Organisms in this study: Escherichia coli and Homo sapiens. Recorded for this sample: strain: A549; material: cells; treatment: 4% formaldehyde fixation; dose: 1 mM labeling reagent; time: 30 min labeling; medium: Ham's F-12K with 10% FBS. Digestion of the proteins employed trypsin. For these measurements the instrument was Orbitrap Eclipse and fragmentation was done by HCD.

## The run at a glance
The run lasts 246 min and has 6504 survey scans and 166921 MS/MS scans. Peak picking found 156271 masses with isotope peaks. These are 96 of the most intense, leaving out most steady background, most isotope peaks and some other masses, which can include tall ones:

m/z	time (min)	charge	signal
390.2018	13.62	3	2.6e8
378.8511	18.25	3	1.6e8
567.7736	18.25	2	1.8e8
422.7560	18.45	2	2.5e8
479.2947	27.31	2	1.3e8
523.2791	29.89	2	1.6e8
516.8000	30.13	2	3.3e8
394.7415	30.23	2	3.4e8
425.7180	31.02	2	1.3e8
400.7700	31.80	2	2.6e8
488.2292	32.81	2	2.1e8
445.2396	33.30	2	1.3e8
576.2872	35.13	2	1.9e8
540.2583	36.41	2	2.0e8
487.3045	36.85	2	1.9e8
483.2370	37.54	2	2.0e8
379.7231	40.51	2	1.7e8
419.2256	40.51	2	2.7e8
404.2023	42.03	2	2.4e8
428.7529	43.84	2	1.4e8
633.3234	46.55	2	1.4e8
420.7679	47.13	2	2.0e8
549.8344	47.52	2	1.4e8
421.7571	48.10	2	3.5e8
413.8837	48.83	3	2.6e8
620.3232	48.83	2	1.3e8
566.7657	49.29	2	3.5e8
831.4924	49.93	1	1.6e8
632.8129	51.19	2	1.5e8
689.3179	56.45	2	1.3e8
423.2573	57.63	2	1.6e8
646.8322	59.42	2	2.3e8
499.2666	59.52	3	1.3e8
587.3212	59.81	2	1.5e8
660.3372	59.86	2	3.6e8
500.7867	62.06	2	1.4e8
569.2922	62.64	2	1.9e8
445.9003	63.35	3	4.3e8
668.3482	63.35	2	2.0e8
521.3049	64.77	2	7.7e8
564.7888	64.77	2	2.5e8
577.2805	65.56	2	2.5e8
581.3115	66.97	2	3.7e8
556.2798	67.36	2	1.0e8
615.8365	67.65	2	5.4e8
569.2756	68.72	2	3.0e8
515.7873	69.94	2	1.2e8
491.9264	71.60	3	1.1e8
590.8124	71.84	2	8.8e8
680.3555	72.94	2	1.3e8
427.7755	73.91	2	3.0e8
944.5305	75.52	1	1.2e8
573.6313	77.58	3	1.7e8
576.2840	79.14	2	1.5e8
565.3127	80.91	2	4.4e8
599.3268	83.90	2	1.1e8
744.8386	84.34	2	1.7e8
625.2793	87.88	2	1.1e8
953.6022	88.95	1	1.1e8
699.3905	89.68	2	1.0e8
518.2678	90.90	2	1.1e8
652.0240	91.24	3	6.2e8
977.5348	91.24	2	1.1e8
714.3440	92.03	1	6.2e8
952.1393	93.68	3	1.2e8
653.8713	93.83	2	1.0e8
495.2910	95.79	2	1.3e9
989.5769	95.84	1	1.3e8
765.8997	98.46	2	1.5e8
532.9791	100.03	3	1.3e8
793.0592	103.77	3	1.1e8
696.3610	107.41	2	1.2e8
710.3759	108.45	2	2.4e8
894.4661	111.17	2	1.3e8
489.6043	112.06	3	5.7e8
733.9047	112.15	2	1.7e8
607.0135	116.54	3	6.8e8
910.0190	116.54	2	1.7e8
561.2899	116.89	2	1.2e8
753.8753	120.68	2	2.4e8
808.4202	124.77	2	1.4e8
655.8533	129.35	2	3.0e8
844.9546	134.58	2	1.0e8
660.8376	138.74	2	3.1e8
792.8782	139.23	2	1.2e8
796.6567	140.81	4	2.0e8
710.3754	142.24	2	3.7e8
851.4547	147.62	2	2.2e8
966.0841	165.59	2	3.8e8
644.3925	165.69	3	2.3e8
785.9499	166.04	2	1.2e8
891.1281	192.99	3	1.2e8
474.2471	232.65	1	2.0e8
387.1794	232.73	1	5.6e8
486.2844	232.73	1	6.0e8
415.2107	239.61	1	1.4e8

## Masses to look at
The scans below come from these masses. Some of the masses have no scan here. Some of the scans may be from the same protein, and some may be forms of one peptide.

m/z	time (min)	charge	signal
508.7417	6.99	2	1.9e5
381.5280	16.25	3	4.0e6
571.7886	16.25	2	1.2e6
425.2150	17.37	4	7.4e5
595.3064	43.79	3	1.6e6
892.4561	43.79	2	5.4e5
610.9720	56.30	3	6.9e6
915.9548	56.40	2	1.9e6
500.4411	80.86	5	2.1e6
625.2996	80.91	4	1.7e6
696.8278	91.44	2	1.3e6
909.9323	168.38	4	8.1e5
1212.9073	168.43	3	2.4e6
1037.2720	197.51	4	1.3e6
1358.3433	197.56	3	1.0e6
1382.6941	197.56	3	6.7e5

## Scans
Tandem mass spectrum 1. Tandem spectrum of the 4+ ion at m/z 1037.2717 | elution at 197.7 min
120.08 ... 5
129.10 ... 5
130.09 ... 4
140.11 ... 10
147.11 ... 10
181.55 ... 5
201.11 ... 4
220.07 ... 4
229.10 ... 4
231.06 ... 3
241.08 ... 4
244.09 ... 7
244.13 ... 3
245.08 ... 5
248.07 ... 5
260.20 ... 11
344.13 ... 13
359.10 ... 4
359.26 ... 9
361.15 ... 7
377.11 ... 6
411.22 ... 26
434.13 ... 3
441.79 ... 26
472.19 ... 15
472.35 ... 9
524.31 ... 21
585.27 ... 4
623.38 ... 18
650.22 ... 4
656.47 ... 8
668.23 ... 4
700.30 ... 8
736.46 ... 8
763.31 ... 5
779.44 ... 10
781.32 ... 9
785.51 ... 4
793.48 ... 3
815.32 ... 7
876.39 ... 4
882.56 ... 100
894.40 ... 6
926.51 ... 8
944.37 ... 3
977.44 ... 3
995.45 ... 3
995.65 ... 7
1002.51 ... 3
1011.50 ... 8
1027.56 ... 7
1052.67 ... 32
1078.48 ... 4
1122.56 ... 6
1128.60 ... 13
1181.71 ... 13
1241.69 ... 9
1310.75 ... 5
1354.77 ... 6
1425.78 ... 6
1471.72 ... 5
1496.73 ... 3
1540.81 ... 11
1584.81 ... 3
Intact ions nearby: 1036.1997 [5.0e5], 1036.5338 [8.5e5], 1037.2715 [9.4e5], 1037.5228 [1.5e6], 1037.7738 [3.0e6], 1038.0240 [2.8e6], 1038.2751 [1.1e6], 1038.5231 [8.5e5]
Best match: C[Carbamidomethyl]SEGSFLLTTFPRPVTVEPMDQLDDEEGLPEK[Propionyl]LVIK (fairly confident)
Source protein: Non-POU domain-containing octamer-binding protein (NONO, Q15233)
Matched peaks: Imm-F 120.08; y1-H2O 129.10; y1-NH3 130.09; y1 147.11; internal PM-CO 201.11; a2 220.07; internal PM 229.10; internal DD 231.06; internal DQ 244.09; internal DE 245.08; b2 248.07; y2 260.20; internal PMD 344.13; b3-H2O 359.10; y3 359.26; b3 377.11; internal PEK[Propionyl] 411.22; b4 434.13; y7++ 441.79; internal PMDQ 472.19; y4 472.35; internal LPEK[Propionyl] 524.31; internal PMDQL 585.27; internal PEK[Propionyl]LV 623.38; b6-H2O 650.22; y5 656.47; b6 668.23; internal PMDQLD 700.30; internal PEK[Propionyl]LVI 736.46; b7-H2O 763.31; b7 781.32; y6 785.51; b8-H2O 876.39; y7 882.56; b8 894.40; b9-H2O 977.44; b9 995.45; y8 995.65; b18-H2O++ 1002.51; b18++ 1011.50; y9 1052.67; b10-H2O 1078.48; y10 1181.71; y11 1310.75; y12 1425.78; b13 1496.73; y13 1540.81

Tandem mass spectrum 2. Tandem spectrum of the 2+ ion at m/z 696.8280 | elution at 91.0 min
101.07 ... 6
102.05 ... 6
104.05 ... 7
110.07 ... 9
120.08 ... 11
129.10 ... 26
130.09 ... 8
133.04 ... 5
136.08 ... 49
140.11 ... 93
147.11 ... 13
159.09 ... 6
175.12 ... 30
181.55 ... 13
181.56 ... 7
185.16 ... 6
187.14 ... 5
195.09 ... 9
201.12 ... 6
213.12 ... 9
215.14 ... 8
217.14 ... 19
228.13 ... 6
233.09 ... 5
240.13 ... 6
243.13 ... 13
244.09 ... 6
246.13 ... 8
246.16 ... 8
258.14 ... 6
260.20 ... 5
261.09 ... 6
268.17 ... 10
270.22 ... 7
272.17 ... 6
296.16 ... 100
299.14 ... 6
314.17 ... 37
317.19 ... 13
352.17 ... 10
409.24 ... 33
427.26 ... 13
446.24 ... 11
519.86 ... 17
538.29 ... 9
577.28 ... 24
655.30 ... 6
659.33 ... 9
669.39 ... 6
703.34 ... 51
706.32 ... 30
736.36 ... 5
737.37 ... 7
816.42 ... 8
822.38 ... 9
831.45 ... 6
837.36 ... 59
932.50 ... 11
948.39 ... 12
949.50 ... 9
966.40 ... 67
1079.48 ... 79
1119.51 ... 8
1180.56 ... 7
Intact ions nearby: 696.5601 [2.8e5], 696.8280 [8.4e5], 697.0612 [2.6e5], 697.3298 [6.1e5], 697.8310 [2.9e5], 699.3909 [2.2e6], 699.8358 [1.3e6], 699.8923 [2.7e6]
Best match: EK[Propionyl]LEMEMEAAR (fairly confident)
Source protein: Non-POU domain-containing octamer-binding protein (NONO, Q15233)
Matched peaks: a1 102.05; Imm-M 104.05; y1 175.12; internal LE-CO 215.14; internal EM-CO 233.09; internal LE 243.13; y2 246.16; internal EM 261.09; b2-H2O 296.16; b2 314.17; y3 317.19; b3-H2O 409.24; b3 427.26; y4 446.24; b4-H2O 538.29; y5 577.28; y6 706.32; y7 837.36; y8-H2O 948.39; y8 966.40; y9 1079.48

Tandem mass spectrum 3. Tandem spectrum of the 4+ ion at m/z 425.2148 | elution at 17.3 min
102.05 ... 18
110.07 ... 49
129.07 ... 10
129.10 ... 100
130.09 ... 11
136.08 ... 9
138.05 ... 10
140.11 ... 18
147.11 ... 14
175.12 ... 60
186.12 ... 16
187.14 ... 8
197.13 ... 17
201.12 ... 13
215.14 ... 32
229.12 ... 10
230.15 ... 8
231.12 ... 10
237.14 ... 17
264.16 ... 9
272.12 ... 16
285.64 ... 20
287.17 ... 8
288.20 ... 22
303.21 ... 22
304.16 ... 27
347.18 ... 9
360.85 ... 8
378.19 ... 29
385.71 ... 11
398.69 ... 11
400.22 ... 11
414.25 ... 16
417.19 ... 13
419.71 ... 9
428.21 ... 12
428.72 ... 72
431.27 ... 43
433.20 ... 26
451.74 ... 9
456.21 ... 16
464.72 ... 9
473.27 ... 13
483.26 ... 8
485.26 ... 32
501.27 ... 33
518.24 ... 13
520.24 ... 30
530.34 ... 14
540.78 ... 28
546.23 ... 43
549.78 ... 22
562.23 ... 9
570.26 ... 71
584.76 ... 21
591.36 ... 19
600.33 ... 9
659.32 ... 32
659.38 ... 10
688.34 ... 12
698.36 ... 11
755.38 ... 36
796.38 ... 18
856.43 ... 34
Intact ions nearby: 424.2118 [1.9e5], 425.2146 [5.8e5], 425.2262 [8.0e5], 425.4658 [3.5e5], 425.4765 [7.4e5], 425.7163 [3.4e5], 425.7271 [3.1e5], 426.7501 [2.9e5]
Best match: RMEELHN[Deamidated]QEVQKR (fairly confident)
Source protein: Non-POU domain-containing octamer-binding protein (NONO, Q15233)
Matched peaks: Imm-E 102.05; Imm-H 110.07; y1 175.12; y2 303.21; y8+++ 347.18; y6-NH3++ 385.71; b6++ 398.69; y3-NH3 414.25; b3 417.19; y3 431.27; y7++ 451.74; b7++ 456.21; a4 518.24; b8++ 520.24; y4 530.34; b4 546.23; b9++ 584.76; b5 659.32; y5 659.38; b6 796.38

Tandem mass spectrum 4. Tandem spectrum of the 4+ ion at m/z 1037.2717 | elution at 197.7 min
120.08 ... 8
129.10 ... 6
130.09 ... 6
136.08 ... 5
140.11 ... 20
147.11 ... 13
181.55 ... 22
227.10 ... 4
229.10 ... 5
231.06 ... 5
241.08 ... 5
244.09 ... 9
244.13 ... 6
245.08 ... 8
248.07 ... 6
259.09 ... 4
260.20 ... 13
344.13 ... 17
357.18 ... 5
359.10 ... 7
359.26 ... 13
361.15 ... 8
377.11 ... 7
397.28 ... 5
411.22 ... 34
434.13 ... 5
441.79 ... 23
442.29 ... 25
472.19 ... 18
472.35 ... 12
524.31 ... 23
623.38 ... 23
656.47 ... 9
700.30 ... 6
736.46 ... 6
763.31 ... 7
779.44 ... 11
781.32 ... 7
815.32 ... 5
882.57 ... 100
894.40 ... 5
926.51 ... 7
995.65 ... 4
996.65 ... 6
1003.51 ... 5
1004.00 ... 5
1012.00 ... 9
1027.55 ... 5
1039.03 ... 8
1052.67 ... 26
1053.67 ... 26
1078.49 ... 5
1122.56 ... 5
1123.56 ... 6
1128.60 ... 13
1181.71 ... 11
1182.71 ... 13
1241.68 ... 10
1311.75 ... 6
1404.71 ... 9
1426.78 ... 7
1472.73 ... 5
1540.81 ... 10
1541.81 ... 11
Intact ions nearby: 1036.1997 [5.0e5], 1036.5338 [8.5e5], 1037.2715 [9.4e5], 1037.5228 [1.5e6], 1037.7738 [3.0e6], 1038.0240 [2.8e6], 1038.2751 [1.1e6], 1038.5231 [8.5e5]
Best match: C[Carbamidomethyl]SEGSFLLTTFPRPVTVEPMDQLDDEEGLPEK[Propionyl]LVIK (tentative)
Source protein: Non-POU domain-containing octamer-binding protein (NONO, Q15233), if the peptide is right
Matched peaks: Imm-F 120.08; y1-H2O 129.10; y1-NH3 130.09; y1 147.11; internal EP 227.10; internal PM 229.10; internal DD 231.06; internal EE-H2O 241.08; internal DQ 244.09; internal DE 245.08; b2 248.07; internal EE 259.09; y2 260.20; internal PMD 344.13; internal DQL 357.18; b3-H2O 359.10; y3 359.26; b3 377.11; internal K[Propionyl]LV 397.28; internal PEK[Propionyl] 411.22; b4 434.13; y7++ 441.79; y7++ M+1 442.29; internal PMDQ 472.19; y4 472.35; internal LPEK[Propionyl] 524.31; internal PEK[Propionyl]LV 623.38; y5 656.47; internal PMDQLD 700.30; internal PEK[Propionyl]LVI 736.46; b7-H2O 763.31; b7 781.32; y7 882.57; b8 894.40; y8 995.65; y9 1052.67; y9 M+1 1053.67; b10-H2O 1078.49; y10 1181.71; y10 M+1 1182.71; y13 1540.81; y13 M+1 1541.81

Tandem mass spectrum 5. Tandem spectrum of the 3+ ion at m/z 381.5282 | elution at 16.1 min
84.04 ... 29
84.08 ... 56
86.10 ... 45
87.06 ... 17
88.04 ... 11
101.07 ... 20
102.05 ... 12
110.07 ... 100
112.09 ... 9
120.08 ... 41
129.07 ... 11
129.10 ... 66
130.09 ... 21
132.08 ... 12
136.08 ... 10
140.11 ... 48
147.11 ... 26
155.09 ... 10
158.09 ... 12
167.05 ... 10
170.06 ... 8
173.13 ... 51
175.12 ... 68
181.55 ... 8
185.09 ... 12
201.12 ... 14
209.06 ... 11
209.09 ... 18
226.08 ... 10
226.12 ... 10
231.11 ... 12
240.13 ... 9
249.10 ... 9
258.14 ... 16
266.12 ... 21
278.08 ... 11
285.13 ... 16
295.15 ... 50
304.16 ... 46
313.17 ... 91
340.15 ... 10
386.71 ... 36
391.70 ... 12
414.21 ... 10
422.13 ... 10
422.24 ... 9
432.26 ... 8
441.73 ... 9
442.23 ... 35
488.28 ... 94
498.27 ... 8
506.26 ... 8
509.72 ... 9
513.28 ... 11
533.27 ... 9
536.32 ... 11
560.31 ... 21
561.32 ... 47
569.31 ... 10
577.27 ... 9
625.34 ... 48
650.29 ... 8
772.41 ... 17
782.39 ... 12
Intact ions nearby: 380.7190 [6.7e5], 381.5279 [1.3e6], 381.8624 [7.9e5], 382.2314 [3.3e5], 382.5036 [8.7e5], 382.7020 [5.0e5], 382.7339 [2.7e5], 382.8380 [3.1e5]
Best match: NQQFHK[Propionyl]ER (fairly confident)
Source protein: Non-POU domain-containing octamer-binding protein (NONO, Q15233)
Matched peaks: Imm-E-H2O 84.04; a1 87.06; Imm-Q 101.07; Imm-E 102.05; Imm-H 110.07; Imm-R-NH3 112.09; Imm-F 120.08; y1-NH3 158.09; y1 175.12; b2-NH3 226.08; internal FH 285.13; y2 304.16; y4++ 313.17; y5++ 386.71; y6-H2O++ 441.73; y6-NH3++ 442.23; y3 488.28; y7-NH3++ 506.26; y4 625.34; y5 772.41

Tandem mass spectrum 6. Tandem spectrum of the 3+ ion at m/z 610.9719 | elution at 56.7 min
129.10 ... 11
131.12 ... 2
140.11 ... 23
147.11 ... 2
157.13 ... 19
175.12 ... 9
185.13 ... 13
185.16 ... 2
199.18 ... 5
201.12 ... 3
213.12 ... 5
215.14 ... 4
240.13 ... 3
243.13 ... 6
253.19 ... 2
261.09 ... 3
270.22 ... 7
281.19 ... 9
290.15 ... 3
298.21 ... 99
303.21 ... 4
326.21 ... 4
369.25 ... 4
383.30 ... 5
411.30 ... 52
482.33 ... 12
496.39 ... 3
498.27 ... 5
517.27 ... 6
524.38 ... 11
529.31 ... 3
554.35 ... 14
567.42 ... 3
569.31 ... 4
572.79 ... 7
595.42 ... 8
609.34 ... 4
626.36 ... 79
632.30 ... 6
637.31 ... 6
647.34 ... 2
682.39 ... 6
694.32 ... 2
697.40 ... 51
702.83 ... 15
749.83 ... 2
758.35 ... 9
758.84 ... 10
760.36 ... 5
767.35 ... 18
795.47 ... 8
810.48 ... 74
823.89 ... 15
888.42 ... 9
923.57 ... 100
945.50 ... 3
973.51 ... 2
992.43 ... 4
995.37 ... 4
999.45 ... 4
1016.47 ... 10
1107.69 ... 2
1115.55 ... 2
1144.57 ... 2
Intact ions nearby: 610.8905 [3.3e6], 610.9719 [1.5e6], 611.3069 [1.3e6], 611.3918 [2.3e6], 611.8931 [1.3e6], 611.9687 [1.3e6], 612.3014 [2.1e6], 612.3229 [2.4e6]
Best match: ALIEMEKQQQDQVDR (confident)
Source protein: Non-POU domain-containing octamer-binding protein (NONO, Q15233)
Matched peaks: a2 157.13; y1 175.12; b2 185.13; a3 270.22; y2 290.15; b3 298.21; y4 517.27; y9++ 572.79; y5 632.30; y10++ 637.31; y11-NH3++ 694.32; y11++ 702.83; y12-H2O++ 758.35; y12-NH3++ 758.84; y6 760.36; y12++ 767.35; y13++ 823.89; y7 888.42; y8-NH3 999.45; y8 1016.47; y9 1144.57

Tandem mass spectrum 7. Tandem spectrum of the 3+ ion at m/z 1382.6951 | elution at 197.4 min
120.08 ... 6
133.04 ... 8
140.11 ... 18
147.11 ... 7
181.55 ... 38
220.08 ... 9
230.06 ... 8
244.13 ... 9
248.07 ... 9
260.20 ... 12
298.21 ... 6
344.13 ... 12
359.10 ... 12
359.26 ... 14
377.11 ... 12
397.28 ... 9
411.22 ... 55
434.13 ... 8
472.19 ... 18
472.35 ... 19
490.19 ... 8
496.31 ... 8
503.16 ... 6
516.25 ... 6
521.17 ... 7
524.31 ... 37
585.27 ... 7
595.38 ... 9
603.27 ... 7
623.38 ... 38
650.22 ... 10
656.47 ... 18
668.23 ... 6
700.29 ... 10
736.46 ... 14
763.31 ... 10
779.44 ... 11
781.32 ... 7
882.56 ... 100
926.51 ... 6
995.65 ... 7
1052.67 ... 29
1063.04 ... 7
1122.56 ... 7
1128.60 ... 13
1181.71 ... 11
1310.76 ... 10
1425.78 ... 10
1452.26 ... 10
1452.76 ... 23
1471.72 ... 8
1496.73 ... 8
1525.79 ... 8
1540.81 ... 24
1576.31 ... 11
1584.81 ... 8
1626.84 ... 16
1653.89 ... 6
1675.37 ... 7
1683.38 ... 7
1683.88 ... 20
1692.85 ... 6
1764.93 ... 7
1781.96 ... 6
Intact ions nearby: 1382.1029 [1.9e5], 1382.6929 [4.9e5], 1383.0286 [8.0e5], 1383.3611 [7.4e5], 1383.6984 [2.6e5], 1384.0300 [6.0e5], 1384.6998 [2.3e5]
The same neutral mass as scan 1, in a different charge state and at about the same time. Recurring here: scan 1's y5, y7, y8, y9, y10, y11, y12 and y13.
Best match: C[Carbamidomethyl]SEGSFLLTTFPRPVTVEPMDQLDDEEGLPEK[Propionyl]LVIK (fairly confident)
Source protein: Non-POU domain-containing octamer-binding protein (NONO, Q15233)
Matched peaks: Imm-F 120.08; a1 133.04; y1 147.11; a2 220.08; b2-H2O 230.06; b2 248.07; y2 260.20; internal K[Propionyl]L 298.21; internal PMD 344.13; b3-H2O 359.10; y3 359.26; b3 377.11; internal K[Propionyl]LV 397.28; internal PEK[Propionyl] 411.22; b4 434.13; internal PMDQ 472.19; y4 472.35; b5-H2O 503.16; b5 521.17; internal LPEK[Propionyl] 524.31; internal PMDQL 585.27; internal PEK[Propionyl]LV 623.38; b6-H2O 650.22; y5 656.47; b6 668.23; internal PMDQLD 700.29; internal PEK[Propionyl]LVI 736.46; b7-H2O 763.31; b7 781.32; y7 882.56; y8 995.65; y9 1052.67; y18++ 1063.04; y10 1181.71; y11 1310.76; y12 1425.78; y25++ 1452.26; y25++ M+1 1452.76; y26++ 1525.79; y13 1540.81; y27++ 1576.31; y28++ 1626.84; y14 1653.89; y29++ 1683.38; y29++ M+1 1683.88; b15 1692.85; y15-NH3 1764.93; y15 1781.96

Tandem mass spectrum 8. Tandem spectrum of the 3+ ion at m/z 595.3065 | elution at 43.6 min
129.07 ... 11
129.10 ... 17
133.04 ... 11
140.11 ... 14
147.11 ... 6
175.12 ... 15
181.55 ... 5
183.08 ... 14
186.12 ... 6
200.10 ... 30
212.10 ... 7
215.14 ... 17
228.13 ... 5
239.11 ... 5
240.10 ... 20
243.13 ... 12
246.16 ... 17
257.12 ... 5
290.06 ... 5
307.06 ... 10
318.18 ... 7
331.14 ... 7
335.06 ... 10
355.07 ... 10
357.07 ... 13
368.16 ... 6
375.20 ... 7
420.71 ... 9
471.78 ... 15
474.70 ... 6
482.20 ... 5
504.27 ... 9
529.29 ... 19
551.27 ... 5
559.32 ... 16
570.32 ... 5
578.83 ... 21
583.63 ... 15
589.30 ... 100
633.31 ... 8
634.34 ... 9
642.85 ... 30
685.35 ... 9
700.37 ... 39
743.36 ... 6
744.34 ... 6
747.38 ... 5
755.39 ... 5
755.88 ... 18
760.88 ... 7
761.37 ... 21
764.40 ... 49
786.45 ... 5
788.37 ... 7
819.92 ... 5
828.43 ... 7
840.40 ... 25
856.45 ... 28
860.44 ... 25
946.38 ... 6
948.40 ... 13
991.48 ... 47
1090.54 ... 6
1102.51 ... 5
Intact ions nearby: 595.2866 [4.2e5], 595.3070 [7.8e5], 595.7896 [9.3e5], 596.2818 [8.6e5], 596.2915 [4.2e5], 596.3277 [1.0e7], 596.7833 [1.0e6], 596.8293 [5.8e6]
Best match: QQQDQVDRNIK[Propionyl]EAR (fairly confident)
Source protein: Non-POU domain-containing octamer-binding protein (NONO, Q15233)
Matched peaks: y1 175.12; internal QV 228.13; b2-H2O 239.11; b2-NH3 240.10; y2 246.16; b2 257.12; b3-NH3 368.16; y3 375.20; y7++ 471.78; b4-H2O 482.20; y8++ 529.29; y4 559.32; y9-NH3++ 570.32; y9++ 578.83; precursor-H2O+++ 589.30; y10-NH3++ 634.34; y10++ 642.85; y11++ 700.37; y12-H2O++ 755.39; y12-NH3++ 755.88; b12-H2O++ 760.88; b12-NH3++ 761.37; y12++ 764.40; y6 786.45; y13-NH3++ 819.92; y13++ 828.43

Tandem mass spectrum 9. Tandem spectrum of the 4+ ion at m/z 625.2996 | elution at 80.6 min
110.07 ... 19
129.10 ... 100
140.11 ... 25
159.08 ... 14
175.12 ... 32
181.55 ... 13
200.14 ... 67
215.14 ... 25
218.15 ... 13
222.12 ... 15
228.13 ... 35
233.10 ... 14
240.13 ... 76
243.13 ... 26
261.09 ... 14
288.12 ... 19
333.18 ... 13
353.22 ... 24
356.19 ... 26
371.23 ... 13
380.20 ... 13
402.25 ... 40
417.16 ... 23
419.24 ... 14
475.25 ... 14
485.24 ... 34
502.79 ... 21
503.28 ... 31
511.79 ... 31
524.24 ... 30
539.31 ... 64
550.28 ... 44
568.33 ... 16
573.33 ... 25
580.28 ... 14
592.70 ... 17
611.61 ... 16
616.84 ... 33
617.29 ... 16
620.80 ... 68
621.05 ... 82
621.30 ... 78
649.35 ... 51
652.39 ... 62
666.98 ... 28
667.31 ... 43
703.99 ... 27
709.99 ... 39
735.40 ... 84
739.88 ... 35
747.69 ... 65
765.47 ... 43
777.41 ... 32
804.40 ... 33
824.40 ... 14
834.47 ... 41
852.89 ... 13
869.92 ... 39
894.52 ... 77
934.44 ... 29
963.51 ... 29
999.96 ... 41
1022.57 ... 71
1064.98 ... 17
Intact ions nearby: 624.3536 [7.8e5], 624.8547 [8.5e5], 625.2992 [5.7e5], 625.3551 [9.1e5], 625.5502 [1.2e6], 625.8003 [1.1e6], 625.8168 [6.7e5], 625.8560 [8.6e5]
Best match: EKLEMEMEAARHEHQVMLMR (confident)
Source protein: Non-POU domain-containing octamer-binding protein (NONO, Q15233)
Matched peaks: Imm-H 110.07; y1 175.12; b2-H2O 240.13; b3-H2O 353.22; b3 371.23; y3 419.24; y4 550.28; y14+++ 580.28; precursor-H2O++++ 620.80; precursor-NH3++++ 621.05; precursor-NH3++++ M+1 621.30; y5 649.35; y16+++ 666.98; y16+++ M+1 667.31; y17+++ 709.99; y12++ 739.88; y18+++ 747.69; y6 777.41; y13++ 804.40; b14-NH3++ 852.89; y14++ 869.92; y15++ 934.44; y16++ 999.96
Further peaks fit a co-eluting peptide: NLQEILHGAVR, charge 2, m/z 625.35; its peaks: b2 228.13; b3 356.19; y4 402.25; b4 485.24; y5 539.31; y6 652.39; y7 765.47; y8 894.52; y9 1022.57

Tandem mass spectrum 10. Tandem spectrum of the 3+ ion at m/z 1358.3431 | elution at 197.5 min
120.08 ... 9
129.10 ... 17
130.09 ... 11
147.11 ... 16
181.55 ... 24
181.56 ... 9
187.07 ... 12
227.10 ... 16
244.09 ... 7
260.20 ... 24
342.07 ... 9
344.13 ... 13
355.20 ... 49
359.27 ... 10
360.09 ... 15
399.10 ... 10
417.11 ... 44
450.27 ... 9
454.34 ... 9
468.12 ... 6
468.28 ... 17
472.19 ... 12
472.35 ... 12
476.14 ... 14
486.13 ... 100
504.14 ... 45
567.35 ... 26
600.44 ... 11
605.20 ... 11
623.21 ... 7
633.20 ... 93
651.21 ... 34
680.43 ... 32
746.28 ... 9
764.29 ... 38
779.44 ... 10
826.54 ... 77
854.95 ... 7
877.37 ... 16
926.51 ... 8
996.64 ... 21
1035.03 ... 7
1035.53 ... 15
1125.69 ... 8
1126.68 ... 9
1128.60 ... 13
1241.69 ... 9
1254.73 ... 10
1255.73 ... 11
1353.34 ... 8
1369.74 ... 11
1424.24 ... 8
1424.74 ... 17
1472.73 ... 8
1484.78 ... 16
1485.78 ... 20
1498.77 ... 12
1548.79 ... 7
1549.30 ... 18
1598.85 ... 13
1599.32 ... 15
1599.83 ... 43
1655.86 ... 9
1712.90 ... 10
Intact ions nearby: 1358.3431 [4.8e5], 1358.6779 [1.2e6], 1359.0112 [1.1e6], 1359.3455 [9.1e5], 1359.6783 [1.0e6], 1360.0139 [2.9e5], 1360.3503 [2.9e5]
Compared with scan 1, the neutral mass is about 73.05 Da lighter. Shared peaks include that scan's y1, y2, y3 and y4.
Best match: C[Pyro-carbamidomethyl]SEGSFLLTTFPRPVTVEPMDQLDDEEGLPEKLVIK (leaning)
Source protein: Non-POU domain-containing octamer-binding protein (NONO, Q15233), if the peptide is right
Matched peaks: Imm-F 120.08; y1-H2O 129.10; y1-NH3 130.09; y1 147.11; internal EG 187.07; internal EP 227.10; internal DQ 244.09; y2 260.20; b3-H2O 342.07; internal PMD 344.13; internal PEK 355.20; y3 359.27; b3 360.09; b4-H2O 399.10; b4 417.11; y4-H2O 454.34; internal LPEK 468.28; internal PMDQ 472.19; y4 472.35; a5 476.14; b5-H2O 486.13; b5 504.14; internal PEKLV 567.35; y5 600.44; a6 623.21; b6-H2O 633.20; b6 651.21; internal PEKLVI 680.43; b7-H2O 746.28; b7 764.29; y7 826.54; y15-NH3++ 854.95; b8 877.37; y9 996.64; y18++ 1035.03; y18++ M+1 1035.53; y10 1125.69; y10 M+1 1126.68; y11 1254.73; y11 M+1 1255.73; y12 1369.74; y25++ 1424.24; y25++ M+1 1424.74; y13 1484.78; y13 M+1 1485.78

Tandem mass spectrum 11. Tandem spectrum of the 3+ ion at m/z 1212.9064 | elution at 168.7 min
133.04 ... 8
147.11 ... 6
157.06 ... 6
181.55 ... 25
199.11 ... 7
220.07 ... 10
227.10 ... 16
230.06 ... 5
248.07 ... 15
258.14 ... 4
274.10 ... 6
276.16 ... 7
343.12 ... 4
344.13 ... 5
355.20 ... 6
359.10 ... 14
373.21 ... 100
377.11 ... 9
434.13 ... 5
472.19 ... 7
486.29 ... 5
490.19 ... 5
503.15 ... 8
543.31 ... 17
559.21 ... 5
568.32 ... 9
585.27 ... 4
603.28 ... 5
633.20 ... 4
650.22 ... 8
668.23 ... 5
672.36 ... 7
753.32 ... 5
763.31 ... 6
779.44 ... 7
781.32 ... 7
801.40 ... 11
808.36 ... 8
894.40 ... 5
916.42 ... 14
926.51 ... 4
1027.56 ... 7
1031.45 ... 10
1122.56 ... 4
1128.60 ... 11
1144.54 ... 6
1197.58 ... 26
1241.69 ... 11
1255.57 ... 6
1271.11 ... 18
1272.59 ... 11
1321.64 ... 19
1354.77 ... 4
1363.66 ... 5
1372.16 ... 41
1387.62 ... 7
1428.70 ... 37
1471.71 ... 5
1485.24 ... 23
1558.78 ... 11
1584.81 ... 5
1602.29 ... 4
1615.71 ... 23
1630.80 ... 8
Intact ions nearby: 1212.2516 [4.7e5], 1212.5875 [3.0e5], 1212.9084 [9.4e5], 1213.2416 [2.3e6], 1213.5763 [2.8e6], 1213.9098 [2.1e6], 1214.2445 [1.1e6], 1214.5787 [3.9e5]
Compared with scan 1, the neutral mass is about 509.36 Da lighter. Recurring here: that scan's b2, b3, b4, b6, b7, b8 and y1. Moved by the same mass: that scan's y6 to 276.16 (y2 here), y7 to 373.21 (y3 here), y8 to 486.29 (y4 here), y9 to 543.31 (y5 here), y10 to 672.36 (y6 here).
Best match: C[Carbamidomethyl]SEGSFLLTTFPRPVTVEPMDQLDDEEGLPEK (confident)
Source protein: Non-POU domain-containing octamer-binding protein (NONO, Q15233)
Matched peaks: a1 133.04; y1 147.11; internal EP-CO 199.11; a2 220.07; internal EP 227.10; b2-H2O 230.06; b2 248.07; y2-H2O 258.14; internal SEG 274.10; y2 276.16; internal PMD 344.13; y3-H2O 355.20; b3-H2O 359.10; y3 373.21; b3 377.11; b4 434.13; internal PMDQ 472.19; y4 486.29; b5-H2O 503.15; y5 543.31; internal PMDQL 585.27; b6-H2O 650.22; b6 668.23; y6 672.36; a7 753.32; b7-H2O 763.31; b7 781.32; y7 801.40; y14++ 808.36; b8 894.40; y8 916.42; y9 1031.45; y10 1144.54; y21++ 1197.58; y11-NH3 1255.57; y22++ 1271.11; y11 1272.59; y23++ 1321.64; y24-NH3++ 1363.66; y24++ 1372.16; y12 1387.62; y25++ 1428.70; y26++ 1485.24; y27++ 1558.78; y28++ 1602.29; y14 1615.71; y29++ 1630.80

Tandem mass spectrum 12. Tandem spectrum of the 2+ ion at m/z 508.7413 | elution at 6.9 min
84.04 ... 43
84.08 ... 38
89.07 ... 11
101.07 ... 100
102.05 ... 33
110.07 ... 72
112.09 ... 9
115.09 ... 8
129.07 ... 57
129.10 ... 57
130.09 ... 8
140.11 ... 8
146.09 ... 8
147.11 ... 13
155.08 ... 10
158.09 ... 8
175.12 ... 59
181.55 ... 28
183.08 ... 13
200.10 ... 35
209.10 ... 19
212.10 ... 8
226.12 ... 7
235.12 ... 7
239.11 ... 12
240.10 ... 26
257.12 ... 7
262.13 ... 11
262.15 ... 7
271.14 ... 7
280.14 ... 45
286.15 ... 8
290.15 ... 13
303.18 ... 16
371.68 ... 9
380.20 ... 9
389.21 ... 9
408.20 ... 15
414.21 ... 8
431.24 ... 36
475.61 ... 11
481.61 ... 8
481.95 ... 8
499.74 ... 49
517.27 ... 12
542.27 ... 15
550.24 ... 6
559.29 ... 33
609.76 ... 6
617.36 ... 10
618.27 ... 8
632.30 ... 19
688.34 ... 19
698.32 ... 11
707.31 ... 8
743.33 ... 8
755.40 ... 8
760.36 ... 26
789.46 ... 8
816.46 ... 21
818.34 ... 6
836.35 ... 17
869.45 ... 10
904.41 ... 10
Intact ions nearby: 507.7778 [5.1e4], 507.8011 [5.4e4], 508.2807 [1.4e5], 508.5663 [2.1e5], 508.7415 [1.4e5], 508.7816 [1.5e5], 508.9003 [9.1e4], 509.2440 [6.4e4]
Against scan 6, the neutral mass is about 814.43 Da lighter. Recurring here: that scan's y1, y2, y4, y5 and y6.
Best match: QQQDQVDR (confident)
Source protein: Non-POU domain-containing octamer-binding protein (NONO, Q15233)
Matched peaks: Imm-Q-NH3 84.04; a1 101.07; Imm-R-NH3 112.09; y1-NH3 158.09; y1 175.12; b2-H2O 239.11; b2-NH3 240.10; b2 257.12; y2 290.15; y6-H2O++ 371.68; y3 389.21; precursor-H2O++ 499.74; y4 517.27; y5 632.30; y6-NH3 743.33; y6 760.36
Further peaks fit a co-eluting peptide: GAAAHPDSEEQQQR, charge 3, m/z 508.57; its peaks: b2 129.07; b3 200.10; b4 271.14; y2 303.18; b5 408.20; y3 431.24; y4 559.29; y5 688.34; b8 707.31; b9 836.35; y7 904.41

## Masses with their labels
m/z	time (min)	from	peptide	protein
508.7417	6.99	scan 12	QQQDQVDR	NONO
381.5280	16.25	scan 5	NQQFHK[Propionyl]ER	NONO
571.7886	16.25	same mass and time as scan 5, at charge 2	NQQFHK[Propionyl]ER	NONO
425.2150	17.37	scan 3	RMEELHN[Deamidated]QEVQKR	NONO
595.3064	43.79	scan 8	QQQDQVDRNIK[Propionyl]EAR	NONO
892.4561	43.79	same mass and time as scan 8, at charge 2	QQQDQVDRNIK[Propionyl]EAR	NONO
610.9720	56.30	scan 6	ALIEMEKQQQDQVDR	NONO
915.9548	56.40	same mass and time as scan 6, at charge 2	ALIEMEKQQQDQVDR	NONO
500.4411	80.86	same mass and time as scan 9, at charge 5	EKLEMEMEAARHEHQVMLMR	NONO
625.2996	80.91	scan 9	EKLEMEMEAARHEHQVMLMR	NONO
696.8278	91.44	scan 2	EK[Propionyl]LEMEMEAAR	NONO
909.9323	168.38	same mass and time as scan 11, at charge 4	C[Carbamidomethyl]SEGSFLLTTFPRPVTVEPMDQLDDEEGLPEK	NONO
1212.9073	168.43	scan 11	C[Carbamidomethyl]SEGSFLLTTFPRPVTVEPMDQLDDEEGLPEK	NONO
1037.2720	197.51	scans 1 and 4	C[Carbamidomethyl]SEGSFLLTTFPRPVTVEPMDQLDDEEGLPEK[Propionyl]LVIK	NONO
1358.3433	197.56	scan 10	C[Pyro-carbamidomethyl]SEGSFLLTTFPRPVTVEPMDQLDDEEGLPEKLVIK (uncertain)	NONO, if the peptide is right
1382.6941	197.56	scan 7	C[Carbamidomethyl]SEGSFLLTTFPRPVTVEPMDQLDDEEGLPEK[Propionyl]LVIK	NONO

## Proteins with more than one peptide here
- Scans 1, 2, 3, 5, 6, 7, 8, 9, 11 and 12: 9 peptides of Non-POU domain-containing octamer-binding protein (NONO, Q15233). These scans cover residues 208-251, 273-313 and 325-337 of its 471 residues. Scans 4 and 10 may belong here too.